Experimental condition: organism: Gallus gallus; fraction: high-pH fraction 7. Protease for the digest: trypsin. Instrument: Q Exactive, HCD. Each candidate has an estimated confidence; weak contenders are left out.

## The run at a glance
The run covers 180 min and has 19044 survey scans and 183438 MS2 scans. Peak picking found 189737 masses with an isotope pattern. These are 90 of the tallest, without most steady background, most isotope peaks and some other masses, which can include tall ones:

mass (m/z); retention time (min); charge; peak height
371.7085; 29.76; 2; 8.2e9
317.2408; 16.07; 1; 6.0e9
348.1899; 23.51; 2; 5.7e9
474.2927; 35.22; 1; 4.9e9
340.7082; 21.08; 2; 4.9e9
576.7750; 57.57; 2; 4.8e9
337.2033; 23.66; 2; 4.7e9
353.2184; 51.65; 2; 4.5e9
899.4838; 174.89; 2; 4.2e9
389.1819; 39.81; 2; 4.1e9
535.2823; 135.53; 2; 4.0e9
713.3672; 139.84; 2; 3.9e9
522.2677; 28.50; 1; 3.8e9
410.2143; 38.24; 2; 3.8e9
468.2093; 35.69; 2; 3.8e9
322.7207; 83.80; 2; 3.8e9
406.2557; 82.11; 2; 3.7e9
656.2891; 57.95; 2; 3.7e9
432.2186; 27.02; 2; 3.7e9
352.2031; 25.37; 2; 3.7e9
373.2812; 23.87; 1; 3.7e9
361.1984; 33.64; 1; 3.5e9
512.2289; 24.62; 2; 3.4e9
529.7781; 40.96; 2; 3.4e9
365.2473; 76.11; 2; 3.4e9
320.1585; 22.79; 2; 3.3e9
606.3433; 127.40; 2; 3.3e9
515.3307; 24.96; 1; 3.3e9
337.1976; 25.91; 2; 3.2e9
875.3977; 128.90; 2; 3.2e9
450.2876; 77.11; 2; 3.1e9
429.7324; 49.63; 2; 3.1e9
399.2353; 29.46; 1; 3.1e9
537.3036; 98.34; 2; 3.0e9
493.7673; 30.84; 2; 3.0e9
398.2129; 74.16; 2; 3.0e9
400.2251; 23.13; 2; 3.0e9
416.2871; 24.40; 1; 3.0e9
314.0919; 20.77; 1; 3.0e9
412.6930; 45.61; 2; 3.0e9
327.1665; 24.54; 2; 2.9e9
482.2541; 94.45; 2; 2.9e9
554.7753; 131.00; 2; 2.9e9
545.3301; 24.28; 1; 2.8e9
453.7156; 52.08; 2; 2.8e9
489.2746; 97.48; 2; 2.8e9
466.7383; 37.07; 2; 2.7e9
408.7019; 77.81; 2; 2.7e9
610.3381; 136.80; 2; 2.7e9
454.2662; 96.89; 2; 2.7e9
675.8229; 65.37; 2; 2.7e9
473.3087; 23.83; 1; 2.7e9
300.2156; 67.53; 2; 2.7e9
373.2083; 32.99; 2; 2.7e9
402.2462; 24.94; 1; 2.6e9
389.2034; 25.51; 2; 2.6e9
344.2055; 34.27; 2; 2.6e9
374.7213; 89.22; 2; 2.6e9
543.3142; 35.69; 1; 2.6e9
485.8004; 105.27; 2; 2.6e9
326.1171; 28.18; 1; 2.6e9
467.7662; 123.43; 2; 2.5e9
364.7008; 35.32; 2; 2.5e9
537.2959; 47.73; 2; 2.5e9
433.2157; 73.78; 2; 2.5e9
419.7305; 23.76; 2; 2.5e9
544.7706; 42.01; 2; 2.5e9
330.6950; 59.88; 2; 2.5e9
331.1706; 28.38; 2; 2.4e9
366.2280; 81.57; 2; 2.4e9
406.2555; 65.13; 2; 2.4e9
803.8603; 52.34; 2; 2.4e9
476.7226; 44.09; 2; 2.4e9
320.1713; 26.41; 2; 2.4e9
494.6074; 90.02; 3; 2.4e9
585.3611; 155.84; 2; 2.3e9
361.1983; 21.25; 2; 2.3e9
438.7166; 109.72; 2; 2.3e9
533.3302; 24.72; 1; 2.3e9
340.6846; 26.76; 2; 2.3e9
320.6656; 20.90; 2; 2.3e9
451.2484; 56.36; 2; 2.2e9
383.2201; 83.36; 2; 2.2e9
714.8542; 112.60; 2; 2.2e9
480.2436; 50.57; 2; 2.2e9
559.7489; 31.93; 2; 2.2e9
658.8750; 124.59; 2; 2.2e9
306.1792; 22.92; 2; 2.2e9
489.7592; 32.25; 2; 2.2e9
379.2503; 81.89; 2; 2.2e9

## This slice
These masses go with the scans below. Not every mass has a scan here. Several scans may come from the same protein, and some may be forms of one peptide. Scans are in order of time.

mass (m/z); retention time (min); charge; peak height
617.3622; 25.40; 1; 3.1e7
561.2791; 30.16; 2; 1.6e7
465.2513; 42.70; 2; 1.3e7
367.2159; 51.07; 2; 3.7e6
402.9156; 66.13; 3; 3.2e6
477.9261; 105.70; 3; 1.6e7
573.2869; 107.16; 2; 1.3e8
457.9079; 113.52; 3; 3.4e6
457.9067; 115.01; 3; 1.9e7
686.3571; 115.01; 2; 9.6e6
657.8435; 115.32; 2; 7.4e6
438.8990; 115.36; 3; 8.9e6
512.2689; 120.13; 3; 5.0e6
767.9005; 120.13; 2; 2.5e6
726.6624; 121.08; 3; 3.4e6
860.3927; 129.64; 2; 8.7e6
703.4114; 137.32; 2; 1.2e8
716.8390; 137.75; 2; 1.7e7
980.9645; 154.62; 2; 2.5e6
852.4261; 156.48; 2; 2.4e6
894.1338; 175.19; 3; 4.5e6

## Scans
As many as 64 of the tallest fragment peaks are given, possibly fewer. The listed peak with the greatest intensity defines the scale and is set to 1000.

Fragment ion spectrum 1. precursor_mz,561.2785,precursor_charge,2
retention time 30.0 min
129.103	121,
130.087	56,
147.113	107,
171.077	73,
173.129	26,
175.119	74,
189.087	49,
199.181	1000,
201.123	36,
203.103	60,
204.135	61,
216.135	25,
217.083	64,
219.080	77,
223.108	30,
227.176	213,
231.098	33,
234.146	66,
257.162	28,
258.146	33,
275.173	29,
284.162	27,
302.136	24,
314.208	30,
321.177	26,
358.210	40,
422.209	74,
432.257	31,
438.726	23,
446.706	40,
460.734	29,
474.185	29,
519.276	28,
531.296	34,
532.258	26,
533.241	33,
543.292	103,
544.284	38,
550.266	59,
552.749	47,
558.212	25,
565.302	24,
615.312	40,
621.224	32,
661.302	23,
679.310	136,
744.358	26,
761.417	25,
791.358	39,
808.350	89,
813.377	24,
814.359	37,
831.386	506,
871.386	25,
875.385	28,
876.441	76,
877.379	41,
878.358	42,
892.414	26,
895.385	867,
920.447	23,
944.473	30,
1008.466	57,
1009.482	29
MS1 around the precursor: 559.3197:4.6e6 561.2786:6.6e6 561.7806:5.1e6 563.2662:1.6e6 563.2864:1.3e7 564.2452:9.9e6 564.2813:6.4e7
Proposed sequence: LISEEQM[Oxidation]QK 0.99
Protein: RNA binding motif protein 12B (RBM12B, Q5ZHZ9)
Peak annotations:
129.103,y1-H2O
130.087,y1-NH3
147.113,y1
173.129,IS-CO internal
189.087,SE-CO internal
199.181,a2
201.123,IS internal
217.083,SE internal
227.176,b2
257.162,y2-H2O
258.146,y2-NH3
275.173,y2
314.208,b3
358.210,y3-CH4SO
422.209,y3
474.185,SEEQ internal
532.258,y4-H2O
533.241,y4-NH3
550.266,y4
615.312,y5-CH4SO
661.302,y5-H2O
679.310,y5
744.358,y6-CH4SO
808.350,y6
831.386,y7-CH4SO
877.379,y7-H2O
878.358,y7-NH3
895.385,y7
944.473,y8-CH4SO
1008.466,y8

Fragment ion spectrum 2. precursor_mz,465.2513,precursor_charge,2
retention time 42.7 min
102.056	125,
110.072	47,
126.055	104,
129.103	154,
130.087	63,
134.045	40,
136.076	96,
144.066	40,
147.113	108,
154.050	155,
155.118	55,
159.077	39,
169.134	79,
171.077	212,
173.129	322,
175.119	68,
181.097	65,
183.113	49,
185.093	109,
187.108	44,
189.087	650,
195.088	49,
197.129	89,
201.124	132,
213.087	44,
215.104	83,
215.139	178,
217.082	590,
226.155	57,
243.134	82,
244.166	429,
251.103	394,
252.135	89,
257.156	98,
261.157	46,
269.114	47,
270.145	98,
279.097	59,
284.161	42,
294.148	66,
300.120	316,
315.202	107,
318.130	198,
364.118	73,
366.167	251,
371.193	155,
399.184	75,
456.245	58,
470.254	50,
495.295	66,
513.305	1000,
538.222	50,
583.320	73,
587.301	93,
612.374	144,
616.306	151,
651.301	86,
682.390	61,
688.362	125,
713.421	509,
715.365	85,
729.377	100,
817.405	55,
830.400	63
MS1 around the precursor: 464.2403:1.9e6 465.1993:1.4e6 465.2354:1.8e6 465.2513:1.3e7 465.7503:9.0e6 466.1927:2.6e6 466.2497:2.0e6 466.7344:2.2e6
Proposed sequence: SETVPTAPK 0.99
Protein: Dihydrolipoamide acetyltransferase component of pyruvate dehydrogenase complex (DBT, A0A8V1A234)
Peak annotations:
102.056,imm E
129.103,y1-H2O
130.087,y1-NH3
147.113,y1
169.134,VP-CO internal
173.129,TV-CO internal
183.113,TV-H2O internal
189.087,a2
197.129,VP internal
201.124,TV internal
217.082,b2
226.155,y2-H2O
244.166,y2
252.135,PTA-H2O internal
257.156,y5²⁺
270.145,PTA internal
300.120,b3-H2O
315.202,y3
318.130,b3
399.184,b4-H2O
456.245,precursor-H2O²⁺
495.295,y5-H2O
513.305,y5
612.374,y6
713.421,y7

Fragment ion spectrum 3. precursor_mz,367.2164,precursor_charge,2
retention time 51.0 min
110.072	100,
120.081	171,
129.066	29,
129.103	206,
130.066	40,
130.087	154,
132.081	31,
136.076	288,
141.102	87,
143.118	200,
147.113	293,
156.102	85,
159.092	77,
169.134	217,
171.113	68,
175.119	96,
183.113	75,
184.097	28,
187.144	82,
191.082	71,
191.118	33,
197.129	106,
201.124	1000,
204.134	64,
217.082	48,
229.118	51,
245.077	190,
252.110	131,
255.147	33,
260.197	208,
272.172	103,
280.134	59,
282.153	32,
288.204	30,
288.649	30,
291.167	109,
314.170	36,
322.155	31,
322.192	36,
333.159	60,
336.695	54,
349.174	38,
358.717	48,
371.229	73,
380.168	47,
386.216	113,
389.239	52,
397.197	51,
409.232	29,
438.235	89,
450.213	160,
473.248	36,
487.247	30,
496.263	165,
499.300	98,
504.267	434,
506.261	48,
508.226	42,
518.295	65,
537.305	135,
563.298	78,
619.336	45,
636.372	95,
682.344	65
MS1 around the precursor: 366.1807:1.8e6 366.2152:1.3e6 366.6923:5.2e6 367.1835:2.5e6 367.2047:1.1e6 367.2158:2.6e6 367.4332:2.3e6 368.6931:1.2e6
Proposed sequence: PVVFSGK 0.99
Protein: Dihydrolipoamide acetyltransferase component of pyruvate dehydrogenase complex (DBT, A0A8V1A234)
Peak annotations:
120.081,imm F
129.103,y1-H2O
130.087,y1-NH3
147.113,y1
169.134,a2
197.129,b2
204.134,y2
291.167,y3
438.235,y4
537.305,y5
636.372,y6

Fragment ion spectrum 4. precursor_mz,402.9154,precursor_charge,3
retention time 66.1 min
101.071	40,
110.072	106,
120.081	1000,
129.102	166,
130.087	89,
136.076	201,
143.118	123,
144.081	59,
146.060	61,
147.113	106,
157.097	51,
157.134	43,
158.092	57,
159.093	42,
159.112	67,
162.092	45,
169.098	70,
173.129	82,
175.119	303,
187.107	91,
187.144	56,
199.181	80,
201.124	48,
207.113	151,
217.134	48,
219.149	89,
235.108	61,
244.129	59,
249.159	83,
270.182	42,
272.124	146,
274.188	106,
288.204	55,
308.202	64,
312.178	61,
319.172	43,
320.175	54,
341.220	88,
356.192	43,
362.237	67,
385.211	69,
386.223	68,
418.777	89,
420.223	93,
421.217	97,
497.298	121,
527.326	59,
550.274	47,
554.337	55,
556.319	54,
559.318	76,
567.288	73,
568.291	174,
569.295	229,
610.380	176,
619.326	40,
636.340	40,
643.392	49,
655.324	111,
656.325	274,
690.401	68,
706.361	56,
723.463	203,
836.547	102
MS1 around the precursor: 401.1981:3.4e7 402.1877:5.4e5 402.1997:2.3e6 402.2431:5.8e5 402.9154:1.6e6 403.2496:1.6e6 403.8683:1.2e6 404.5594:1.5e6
Proposed sequence: VDGVILIK[Carbamidomethyl]HR 0.75
Protein: RNA binding motif protein 12B (RBM12B, Q5ZHZ9), if the peptide is right
Peak annotations:
110.072,imm H
158.092,y1-NH3
175.119,y1
187.107,a2
244.129,a3
270.182,GVI internal
272.124,b3
312.178,y2
362.237,y5²⁺
385.211,DGVI internal
418.777,y6²⁺
497.298,y3
554.337,y9²⁺
610.380,y4
723.463,y5
836.547,y6

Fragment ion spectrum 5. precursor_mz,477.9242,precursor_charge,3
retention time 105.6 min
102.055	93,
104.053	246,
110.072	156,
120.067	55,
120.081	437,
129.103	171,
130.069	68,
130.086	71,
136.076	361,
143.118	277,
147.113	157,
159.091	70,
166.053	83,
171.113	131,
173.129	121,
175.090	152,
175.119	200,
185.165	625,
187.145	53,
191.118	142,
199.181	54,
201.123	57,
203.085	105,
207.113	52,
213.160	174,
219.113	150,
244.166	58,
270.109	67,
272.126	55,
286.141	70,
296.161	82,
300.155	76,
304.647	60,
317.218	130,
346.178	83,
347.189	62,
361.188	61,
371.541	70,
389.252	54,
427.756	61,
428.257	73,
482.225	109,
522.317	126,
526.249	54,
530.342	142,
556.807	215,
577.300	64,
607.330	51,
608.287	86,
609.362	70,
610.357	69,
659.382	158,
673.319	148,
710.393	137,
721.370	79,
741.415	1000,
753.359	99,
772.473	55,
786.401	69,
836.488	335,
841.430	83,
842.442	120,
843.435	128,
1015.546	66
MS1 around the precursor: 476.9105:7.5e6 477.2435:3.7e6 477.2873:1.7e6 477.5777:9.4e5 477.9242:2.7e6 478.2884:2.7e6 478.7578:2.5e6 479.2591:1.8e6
Proposed sequence: FATPGDALEGLK[Carbamidomethyl]R 0.70
Protein: RNA binding motif protein 12B (RBM12B, Q5ZHZ9), if the peptide is right
Peak annotations:
102.055,imm E
120.081,imm F
175.119,y1
191.118,a2
219.113,b2
371.541,y10³⁺
530.342,y4
556.807,y10²⁺
607.330,y11²⁺
659.382,y5
772.473,y6
1015.546,y9

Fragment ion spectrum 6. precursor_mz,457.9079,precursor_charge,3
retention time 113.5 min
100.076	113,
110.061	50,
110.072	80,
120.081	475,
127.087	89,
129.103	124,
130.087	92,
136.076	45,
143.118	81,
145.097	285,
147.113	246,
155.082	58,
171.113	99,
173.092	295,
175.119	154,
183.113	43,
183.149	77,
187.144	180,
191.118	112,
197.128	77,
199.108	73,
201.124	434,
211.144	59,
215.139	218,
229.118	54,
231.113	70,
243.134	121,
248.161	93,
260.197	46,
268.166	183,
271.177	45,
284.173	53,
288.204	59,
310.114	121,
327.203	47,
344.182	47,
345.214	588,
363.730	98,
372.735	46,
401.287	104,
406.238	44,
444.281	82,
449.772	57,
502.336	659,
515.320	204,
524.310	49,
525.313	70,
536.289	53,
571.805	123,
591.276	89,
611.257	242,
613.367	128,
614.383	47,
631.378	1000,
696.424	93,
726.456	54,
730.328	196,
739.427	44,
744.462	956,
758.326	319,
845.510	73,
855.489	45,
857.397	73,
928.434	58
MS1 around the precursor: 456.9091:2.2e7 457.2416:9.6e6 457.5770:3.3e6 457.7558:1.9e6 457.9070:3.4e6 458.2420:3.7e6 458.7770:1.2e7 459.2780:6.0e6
Proposed sequence: DH[Carbamidomethyl]PFGFVAVPTK 0.60; [Carbamidomethyl]-DHPFGFVAVPTK 0.10; D[Carbamidomethyl]HPFGFVAVPTK 0.05
Protein: SUMO-conjugating enzyme UBC9 (UBE2I, P63283) (or a close relative), if the peptide is right
Peak annotations (first sequence):
110.072,imm H
120.081,imm F
129.103,y1-H2O
130.087,y1-NH3
147.113,y1
248.161,y2
268.166,AVP internal
310.114,b2
327.203,y3-H2O
345.214,y3
444.281,y4
515.320,y5
611.257,b5
614.383,y6
730.328,a6
758.326,b6
857.397,b7
928.434,b8

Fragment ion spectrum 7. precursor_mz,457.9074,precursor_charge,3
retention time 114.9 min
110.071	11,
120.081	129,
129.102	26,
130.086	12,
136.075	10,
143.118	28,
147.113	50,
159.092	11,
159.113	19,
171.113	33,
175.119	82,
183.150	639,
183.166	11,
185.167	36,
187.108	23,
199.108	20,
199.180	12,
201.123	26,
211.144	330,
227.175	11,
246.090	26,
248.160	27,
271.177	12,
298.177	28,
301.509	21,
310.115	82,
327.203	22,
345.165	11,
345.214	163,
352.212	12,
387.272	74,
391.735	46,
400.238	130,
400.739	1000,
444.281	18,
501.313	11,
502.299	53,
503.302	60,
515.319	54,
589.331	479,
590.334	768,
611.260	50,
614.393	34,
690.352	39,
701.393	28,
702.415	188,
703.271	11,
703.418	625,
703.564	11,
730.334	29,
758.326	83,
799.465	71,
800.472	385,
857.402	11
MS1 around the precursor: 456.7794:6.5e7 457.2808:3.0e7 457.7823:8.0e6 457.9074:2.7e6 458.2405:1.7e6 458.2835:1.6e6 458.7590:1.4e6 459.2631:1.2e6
Proposed sequence: DH[Carbamidomethyl]PFGFVAVPTK 0.55; [Carbamidomethyl]-DHPFGFVAVPTK 0.15
Protein: SUMO-conjugating enzyme UBC9 (UBE2I, P63283) (or a close relative), if the peptide is right
Peak annotations (first sequence):
110.071,imm H
120.081,imm F
129.102,y1-H2O
130.086,y1-NH3
147.113,y1
248.160,y2
298.177,VPT internal
310.115,b2
327.203,y3-H2O
345.214,y3
400.739,y8-H2O²⁺
444.281,y4
515.319,y5
611.260,b5
614.393,y6
730.334,a6
758.326,b6
800.472,y8-H2O
857.402,b7

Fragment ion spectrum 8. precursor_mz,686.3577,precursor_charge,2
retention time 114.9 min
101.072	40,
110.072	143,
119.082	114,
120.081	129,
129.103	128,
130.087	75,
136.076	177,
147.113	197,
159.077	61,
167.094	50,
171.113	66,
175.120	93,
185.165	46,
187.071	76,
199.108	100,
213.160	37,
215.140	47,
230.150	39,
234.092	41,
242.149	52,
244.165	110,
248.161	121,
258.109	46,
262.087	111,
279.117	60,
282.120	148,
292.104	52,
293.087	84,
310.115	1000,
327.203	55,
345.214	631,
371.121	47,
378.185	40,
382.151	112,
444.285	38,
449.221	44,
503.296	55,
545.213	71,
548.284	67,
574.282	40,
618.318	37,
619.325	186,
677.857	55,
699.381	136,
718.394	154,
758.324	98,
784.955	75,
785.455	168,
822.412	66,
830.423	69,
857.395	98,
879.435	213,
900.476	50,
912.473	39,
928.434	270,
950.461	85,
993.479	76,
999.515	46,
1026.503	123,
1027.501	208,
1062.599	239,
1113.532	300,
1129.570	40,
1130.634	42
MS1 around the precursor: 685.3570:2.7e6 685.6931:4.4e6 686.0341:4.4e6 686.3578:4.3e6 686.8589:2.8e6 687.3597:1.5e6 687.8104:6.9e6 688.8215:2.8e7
Proposed sequence: DH[Carbamidomethyl]PFGFVAVPTK 0.65
Protein: SUMO-conjugating enzyme UBC9 (UBE2I, P63283) (or a close relative), if the peptide is right
Peak annotations:
110.072,imm H
120.081,imm F
129.103,y1-H2O
130.087,y1-NH3
147.113,y1
171.113,VA internal
199.108,PT internal
230.150,y2-H2O
248.161,y2
282.120,a2
292.104,b2-H2O
310.115,b2
327.203,y3-H2O
345.214,y3
444.285,y4
449.221,PFGF internal
548.284,PFGFV internal
619.325,PFGFVA internal
758.324,b6
857.395,b7
928.434,b8
1027.501,b9
1062.599,y10

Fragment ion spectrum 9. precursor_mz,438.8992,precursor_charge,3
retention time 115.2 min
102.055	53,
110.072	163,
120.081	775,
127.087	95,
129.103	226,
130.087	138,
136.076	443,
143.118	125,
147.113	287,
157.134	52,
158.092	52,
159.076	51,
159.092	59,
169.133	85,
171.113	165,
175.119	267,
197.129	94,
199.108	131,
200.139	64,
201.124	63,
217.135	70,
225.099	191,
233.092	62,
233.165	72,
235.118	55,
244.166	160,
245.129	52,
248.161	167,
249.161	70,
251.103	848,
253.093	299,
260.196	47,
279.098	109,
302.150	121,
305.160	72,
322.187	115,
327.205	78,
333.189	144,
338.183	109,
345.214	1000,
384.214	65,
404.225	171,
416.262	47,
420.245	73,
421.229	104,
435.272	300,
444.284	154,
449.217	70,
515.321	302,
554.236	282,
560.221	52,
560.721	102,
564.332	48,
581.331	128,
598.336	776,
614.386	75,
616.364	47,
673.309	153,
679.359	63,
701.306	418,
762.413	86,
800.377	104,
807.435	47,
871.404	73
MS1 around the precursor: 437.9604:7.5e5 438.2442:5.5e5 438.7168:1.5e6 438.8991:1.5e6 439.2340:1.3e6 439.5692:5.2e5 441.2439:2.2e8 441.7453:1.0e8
Proposed sequence: DHPFGFVAVPTK 0.99
Protein: SUMO-conjugating enzyme UBC9 (UBE2I, P63283) (or a close relative)
Peak annotations:
110.072,imm H
120.081,imm F
129.103,y1-H2O
130.087,y1-NH3
143.118,VA-CO internal
147.113,y1
169.133,VP-CO internal
171.113,VA internal
197.129,VP internal
199.108,PT internal
217.135,PF-CO internal
225.099,a2
235.118,HP internal
245.129,PF internal
248.161,y2
249.161,y5-H2O²⁺
253.093,b2
302.150,PFG internal
327.205,y3-H2O
345.214,y3
444.284,y4
449.217,PFGF internal
515.321,y5
554.236,b5
614.386,y6
673.309,a6
701.306,b6
800.377,b7
871.404,b8

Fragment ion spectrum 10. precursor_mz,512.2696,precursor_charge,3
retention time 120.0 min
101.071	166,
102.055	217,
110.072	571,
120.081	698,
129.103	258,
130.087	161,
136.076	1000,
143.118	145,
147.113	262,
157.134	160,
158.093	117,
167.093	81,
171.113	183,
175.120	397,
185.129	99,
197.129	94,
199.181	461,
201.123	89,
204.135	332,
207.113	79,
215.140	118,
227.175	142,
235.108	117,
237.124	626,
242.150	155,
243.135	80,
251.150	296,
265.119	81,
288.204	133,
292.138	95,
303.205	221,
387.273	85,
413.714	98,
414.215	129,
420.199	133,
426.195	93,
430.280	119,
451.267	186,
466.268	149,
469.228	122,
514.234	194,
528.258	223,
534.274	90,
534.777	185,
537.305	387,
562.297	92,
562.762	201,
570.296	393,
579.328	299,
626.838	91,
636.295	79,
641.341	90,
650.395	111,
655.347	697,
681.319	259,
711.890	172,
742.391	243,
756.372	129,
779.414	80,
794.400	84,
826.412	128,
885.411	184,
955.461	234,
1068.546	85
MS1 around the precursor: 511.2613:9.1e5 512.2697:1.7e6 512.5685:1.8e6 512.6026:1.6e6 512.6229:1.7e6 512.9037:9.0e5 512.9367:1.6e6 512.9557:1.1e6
Proposed sequence: LHYNLDEIAYVGK 0.99
Protein: Dihydrolipoamide acetyltransferase component of pyruvate dehydrogenase complex (DBT, A0A8V1A234)
Peak annotations:
102.055,imm E
110.072,imm H
129.103,y1-H2O
130.087,y1-NH3
136.076,imm Y
147.113,y1
204.135,y2
251.150,b2
303.205,y3
414.215,b3
466.268,y4
528.258,b4
537.305,y5
641.341,b5
650.395,y6
756.372,b6
885.411,b7

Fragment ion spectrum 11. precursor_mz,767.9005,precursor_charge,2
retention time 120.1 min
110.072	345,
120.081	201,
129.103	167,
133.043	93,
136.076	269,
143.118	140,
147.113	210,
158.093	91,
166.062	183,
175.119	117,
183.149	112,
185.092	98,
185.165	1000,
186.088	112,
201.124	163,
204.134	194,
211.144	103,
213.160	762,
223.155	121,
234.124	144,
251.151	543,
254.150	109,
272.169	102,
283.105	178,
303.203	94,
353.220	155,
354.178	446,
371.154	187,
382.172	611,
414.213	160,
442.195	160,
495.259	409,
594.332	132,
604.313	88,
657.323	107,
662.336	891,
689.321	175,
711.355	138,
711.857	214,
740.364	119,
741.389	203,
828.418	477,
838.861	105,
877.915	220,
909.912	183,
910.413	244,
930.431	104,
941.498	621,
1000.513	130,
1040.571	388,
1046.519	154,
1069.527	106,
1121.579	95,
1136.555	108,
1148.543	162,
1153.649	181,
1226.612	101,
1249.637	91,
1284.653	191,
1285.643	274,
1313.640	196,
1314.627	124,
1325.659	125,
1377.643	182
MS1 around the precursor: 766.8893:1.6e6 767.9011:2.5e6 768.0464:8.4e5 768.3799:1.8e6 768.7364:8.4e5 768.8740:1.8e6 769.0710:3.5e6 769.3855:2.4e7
Same neutral mass as scan 10, in a different charge state and at about the same time. Recurring here: scan 10's b2, b3, y1, y2 and y3.
Proposed sequence: LHYNLDEIAYVGK 0.99
Protein: Dihydrolipoamide acetyltransferase component of pyruvate dehydrogenase complex (DBT, A0A8V1A234)
Peak annotations:
110.072,imm H
129.103,y1-H2O
136.076,imm Y
147.113,y1
204.134,y2
223.155,a2
251.151,b2
303.203,y3
414.213,b3
657.323,b11-H2O²⁺
711.355,y12²⁺
711.857,y12²⁺ iso1
1069.527,b9
1121.579,y10
1284.653,y11
1313.640,b11-H2O
1314.627,b11-NH3

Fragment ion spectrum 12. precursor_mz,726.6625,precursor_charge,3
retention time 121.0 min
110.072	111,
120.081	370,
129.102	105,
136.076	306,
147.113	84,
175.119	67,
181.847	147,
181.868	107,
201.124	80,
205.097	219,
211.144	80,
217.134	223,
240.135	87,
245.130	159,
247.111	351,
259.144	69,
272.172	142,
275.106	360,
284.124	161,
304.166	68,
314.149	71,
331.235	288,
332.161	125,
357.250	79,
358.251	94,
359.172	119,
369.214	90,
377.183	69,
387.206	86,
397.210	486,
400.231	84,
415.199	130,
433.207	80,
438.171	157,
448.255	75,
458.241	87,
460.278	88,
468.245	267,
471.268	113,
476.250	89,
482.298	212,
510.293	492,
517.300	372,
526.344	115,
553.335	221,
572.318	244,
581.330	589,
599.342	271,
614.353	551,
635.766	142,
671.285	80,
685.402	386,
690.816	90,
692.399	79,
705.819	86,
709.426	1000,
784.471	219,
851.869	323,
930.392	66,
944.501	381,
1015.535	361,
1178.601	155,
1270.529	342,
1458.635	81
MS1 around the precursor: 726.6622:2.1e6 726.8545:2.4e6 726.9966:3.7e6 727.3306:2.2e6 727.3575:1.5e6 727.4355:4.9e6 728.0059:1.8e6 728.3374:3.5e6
Proposed sequence: FGVTAPFSTPNEMQGHSHAY 0.90
Protein: RNA binding motif protein 12B (RBM12B, Q5ZHZ9)
Peak annotations:
110.072,imm H
120.081,imm F
136.076,imm Y
205.097,b2
304.166,b3
387.206,b4-H2O
448.255,a5
458.241,b5-H2O
476.250,b5
635.766,y11²⁺
671.285,y6
851.869,y15²⁺
930.392,y8
1270.529,y11

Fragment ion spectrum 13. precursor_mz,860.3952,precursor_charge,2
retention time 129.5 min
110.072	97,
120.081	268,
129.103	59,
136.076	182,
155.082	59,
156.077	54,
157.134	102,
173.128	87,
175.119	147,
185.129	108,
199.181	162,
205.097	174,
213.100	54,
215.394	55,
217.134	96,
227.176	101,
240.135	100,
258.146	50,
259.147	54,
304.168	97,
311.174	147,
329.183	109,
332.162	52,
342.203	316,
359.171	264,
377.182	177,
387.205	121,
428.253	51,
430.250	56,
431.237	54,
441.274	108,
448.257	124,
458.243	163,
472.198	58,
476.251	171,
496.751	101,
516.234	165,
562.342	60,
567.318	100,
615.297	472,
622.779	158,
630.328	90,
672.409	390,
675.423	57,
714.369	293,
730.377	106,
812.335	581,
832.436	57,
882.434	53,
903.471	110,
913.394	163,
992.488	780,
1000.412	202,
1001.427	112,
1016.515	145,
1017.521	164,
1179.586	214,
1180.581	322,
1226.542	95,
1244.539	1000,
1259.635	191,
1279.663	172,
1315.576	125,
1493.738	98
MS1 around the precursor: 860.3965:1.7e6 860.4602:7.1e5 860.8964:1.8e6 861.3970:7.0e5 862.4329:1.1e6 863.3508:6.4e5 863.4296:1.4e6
Compared with scan 12, the neutral mass is about 458.19 Da lighter. Recurring here: that scan's b2, b3 and b5. Moved by the same mass, divided by the ion's charge: that scan's y6 to 213.100 (y2 here), y8 to 472.198 (y4 here), y11 to 812.335 (y7 here), y15²⁺ to 622.779 (y11²⁺ here).
Proposed sequence: FGVTAPFSTPNEMQGH 0.99
Protein: RNA binding motif protein 12B (RBM12B, Q5ZHZ9)
Peak annotations:
110.072,imm H
120.081,imm F
156.077,y1
205.097,b2
213.100,y2
240.135,GVT-H2O internal
258.146,GVT internal
304.168,b3
329.183,GVTA internal
332.162,PFS internal
387.205,b4-H2O
448.257,a5
458.243,b5-H2O
472.198,y4
476.251,b5
622.779,y11²⁺
812.335,y7
913.394,y8
1000.412,y9
1226.542,y11-H2O
1244.539,y11
1315.576,y12

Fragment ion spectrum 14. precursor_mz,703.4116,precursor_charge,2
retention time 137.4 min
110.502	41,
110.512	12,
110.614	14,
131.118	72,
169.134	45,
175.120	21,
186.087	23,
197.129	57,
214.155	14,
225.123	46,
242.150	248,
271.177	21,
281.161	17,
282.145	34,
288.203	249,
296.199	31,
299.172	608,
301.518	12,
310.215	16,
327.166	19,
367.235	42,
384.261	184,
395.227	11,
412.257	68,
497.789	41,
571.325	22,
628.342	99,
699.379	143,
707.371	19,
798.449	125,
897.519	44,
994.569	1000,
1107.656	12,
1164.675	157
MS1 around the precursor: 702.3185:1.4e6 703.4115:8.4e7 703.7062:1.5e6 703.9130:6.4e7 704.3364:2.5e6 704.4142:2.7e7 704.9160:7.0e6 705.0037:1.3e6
Proposed sequence: LQGLPVVAGPADIR 0.99
Protein: RNA binding motif protein 12B (RBM12B, Q5ZHZ9)
Peak annotations:
169.134,PV-CO internal
175.120,y1
186.087,QG internal
197.129,PV internal
214.155,a2
225.123,b2-NH3
242.150,b2
271.177,a3
281.161,b3-H2O
282.145,b3-NH3
288.203,y2
296.199,PVV internal
299.172,b3
310.215,LPV internal
367.235,GLPV internal
384.261,a4
395.227,b4-NH3
412.257,b4
497.789,y10²⁺
571.325,y5
628.342,y6
699.379,y7
798.449,y8
897.519,y9
994.569,y10
1107.656,y11
1164.675,y12

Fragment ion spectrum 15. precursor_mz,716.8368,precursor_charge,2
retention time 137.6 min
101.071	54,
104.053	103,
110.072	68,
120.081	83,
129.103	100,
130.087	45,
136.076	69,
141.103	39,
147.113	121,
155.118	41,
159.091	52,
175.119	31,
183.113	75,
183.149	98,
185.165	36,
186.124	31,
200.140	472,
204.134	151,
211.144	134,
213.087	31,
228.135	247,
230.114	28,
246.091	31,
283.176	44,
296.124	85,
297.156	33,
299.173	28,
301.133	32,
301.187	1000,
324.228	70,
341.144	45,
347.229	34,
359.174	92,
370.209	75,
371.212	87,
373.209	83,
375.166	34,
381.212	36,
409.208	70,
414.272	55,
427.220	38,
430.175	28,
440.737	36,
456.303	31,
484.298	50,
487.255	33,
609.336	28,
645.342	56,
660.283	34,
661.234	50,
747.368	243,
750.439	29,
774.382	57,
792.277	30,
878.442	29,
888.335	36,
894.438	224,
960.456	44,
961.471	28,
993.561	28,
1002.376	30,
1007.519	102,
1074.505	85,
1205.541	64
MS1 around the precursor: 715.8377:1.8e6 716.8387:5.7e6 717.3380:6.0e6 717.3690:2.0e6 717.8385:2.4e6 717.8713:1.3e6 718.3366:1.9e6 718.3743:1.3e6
Proposed sequence: NLMNWEC[Carbamidomethyl]AIPGK 0.99
Protein: SUMO-conjugating enzyme UBC9 (UBE2I, P63283) (or a close relative)
Peak annotations:
104.053,imm M
129.103,y1-H2O
130.087,y1-NH3
147.113,y1
159.091,imm W
183.149,IP-CO internal
186.124,y2-H2O
200.140,a2
204.134,y2
211.144,IP internal
228.135,b2
246.091,MN internal
283.176,y3-H2O
301.187,y3
359.174,b3
414.272,y4
430.175,NWE internal
645.342,y6
774.382,y7
960.456,y8
1002.376,b8-NH3
1074.505,y9
1205.541,y10

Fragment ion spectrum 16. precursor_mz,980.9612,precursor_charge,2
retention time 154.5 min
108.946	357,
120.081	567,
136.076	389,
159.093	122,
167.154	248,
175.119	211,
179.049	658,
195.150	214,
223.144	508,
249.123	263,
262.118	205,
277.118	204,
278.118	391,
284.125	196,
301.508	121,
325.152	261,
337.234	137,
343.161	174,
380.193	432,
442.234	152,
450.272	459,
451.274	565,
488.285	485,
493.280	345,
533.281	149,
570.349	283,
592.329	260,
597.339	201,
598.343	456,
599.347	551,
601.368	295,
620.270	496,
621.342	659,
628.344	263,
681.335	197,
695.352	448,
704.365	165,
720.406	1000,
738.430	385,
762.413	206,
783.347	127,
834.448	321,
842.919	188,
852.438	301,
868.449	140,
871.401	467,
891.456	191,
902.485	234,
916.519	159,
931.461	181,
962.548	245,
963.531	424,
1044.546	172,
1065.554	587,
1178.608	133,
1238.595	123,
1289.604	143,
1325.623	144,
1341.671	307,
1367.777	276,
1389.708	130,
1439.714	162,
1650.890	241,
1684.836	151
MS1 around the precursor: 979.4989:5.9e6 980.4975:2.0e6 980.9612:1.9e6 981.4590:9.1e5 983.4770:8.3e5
Proposed sequence: FEPPLFHPNVYPSGTVC[Carbamidomethyl] 0.75
Protein: SUMO-conjugating enzyme UBC9 (UBE2I, P63283) (or a close relative), if the peptide is right
Peak annotations:
120.081,imm F
136.076,imm Y
179.049,y1
249.123,a2
277.118,b2
278.118,y2
343.161,PSGT internal
442.234,PSGTV internal
592.329,PPLFH internal
620.270,y6
783.347,y7
842.919,y15²⁺
868.449,b7
1178.608,b10
1341.671,b11
1684.836,y15

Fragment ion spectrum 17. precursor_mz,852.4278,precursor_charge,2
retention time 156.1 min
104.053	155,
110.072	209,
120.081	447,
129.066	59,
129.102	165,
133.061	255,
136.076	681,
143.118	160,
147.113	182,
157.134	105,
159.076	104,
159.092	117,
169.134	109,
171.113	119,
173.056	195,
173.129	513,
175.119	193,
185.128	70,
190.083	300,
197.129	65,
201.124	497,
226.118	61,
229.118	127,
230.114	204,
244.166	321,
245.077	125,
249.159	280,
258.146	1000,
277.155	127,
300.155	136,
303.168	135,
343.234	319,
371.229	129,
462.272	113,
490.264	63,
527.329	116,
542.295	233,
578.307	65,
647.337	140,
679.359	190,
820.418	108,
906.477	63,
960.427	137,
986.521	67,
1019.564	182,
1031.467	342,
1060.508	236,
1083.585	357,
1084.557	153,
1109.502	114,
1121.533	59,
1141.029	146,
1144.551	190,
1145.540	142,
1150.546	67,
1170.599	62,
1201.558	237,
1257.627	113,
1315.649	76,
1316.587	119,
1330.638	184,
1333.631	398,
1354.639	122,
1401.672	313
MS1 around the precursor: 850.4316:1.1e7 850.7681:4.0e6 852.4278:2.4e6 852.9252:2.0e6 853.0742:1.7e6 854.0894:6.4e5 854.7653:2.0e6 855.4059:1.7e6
Proposed sequence: none found

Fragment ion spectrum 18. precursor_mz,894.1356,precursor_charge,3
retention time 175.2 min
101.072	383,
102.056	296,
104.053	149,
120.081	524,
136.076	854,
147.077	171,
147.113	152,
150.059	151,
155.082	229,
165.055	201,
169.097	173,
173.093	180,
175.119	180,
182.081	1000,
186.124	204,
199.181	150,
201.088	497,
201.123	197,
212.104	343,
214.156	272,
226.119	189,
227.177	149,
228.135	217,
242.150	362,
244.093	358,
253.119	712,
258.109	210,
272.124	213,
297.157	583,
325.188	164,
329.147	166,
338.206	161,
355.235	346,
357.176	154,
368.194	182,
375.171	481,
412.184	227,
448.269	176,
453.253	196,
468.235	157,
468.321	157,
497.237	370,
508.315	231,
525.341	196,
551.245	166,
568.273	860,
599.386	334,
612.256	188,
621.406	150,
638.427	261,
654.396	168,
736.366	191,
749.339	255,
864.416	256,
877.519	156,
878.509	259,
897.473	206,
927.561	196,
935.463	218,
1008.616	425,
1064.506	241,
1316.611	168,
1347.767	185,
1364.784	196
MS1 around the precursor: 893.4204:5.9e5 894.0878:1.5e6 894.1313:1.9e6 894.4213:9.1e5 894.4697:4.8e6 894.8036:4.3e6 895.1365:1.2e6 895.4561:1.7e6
Proposed sequence: QILLGIQELLNEPNIQDPAQAEAY 0.90
Protein: SUMO-conjugating enzyme UBC9 (UBE2I, P63283) (or a close relative)
Peak annotations:
101.072,a1
102.056,imm E
136.076,imm Y
182.081,y1
214.156,a2
242.150,b2
253.119,y2
272.124,AEA internal
297.157,PAQ internal
325.188,PNI internal
329.147,QAE internal
338.206,b3-NH3
355.235,b3
357.176,LNE internal
368.194,PAQA internal
412.184,QDPA internal
468.321,b4
497.237,PAQAE internal
508.315,b5-NH3
525.341,b5
568.273,PNIQD internal
638.427,b6
877.519,b8-H2O
878.509,b8-NH3
1008.616,b9
1316.611,y12
1347.767,b12-NH3
1364.784,b12

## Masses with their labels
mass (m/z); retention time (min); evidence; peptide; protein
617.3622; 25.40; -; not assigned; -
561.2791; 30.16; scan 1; LISEEQM[Oxidation]QK; RBM12B
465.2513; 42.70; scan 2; SETVPTAPK; DBT
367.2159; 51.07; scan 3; PVVFSGK; DBT
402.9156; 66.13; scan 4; VDGVILIK[Carbamidomethyl]HR (uncertain); RBM12B, if the peptide is right
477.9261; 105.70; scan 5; FATPGDALEGLK[Carbamidomethyl]R (uncertain); RBM12B, if the peptide is right
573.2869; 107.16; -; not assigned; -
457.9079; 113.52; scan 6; DH[Carbamidomethyl]PFGFVAVPTK (uncertain); UBE2I (or a close relative), if the peptide is right
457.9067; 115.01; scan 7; DH[Carbamidomethyl]PFGFVAVPTK (uncertain); UBE2I (or a close relative), if the peptide is right
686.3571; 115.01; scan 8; DH[Carbamidomethyl]PFGFVAVPTK (uncertain); UBE2I (or a close relative), if the peptide is right
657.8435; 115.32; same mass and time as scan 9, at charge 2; DHPFGFVAVPTK; UBE2I (or a close relative)
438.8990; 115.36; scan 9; DHPFGFVAVPTK; UBE2I (or a close relative)
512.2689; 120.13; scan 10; LHYNLDEIAYVGK; DBT
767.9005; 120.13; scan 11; LHYNLDEIAYVGK; DBT
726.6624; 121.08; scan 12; FGVTAPFSTPNEMQGHSHAY; RBM12B
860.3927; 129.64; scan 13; FGVTAPFSTPNEMQGH; RBM12B
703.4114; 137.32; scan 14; LQGLPVVAGPADIR; RBM12B
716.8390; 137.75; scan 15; NLMNWEC[Carbamidomethyl]AIPGK; UBE2I (or a close relative)
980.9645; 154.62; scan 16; FEPPLFHPNVYPSGTVC[Carbamidomethyl] (uncertain); UBE2I (or a close relative), if the peptide is right
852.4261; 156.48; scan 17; not assigned; -
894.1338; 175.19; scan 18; QILLGIQELLNEPNIQDPAQAEAY; UBE2I (or a close relative)

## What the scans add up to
- Scans 1, 12, 13 and 14: 4 peptides of RNA binding motif protein 12B (RBM12B, Q5ZHZ9). These scans cover residues 7-20 and 497-525 of its 698 residues. Scans 4 and 5 may belong here too.
- Scans 2, 3, 10 and 11: 3 peptides of Dihydrolipoamide acetyltransferase component of pyruvate dehydrogenase complex (DBT, A0A8V1A234). These scans cover residues 180-192, 293-301 and 314-320 of its 552 residues.
- Scans 9, 15 and 18: 3 peptides of SUMO-conjugating enzyme UBC9 (UBE2I, P63283). These scans cover residues 19-30, 37-48 and 111-134 of its 158 residues. Each could also come from a close relative. Scans 6, 7, 8 and 16 may belong here too.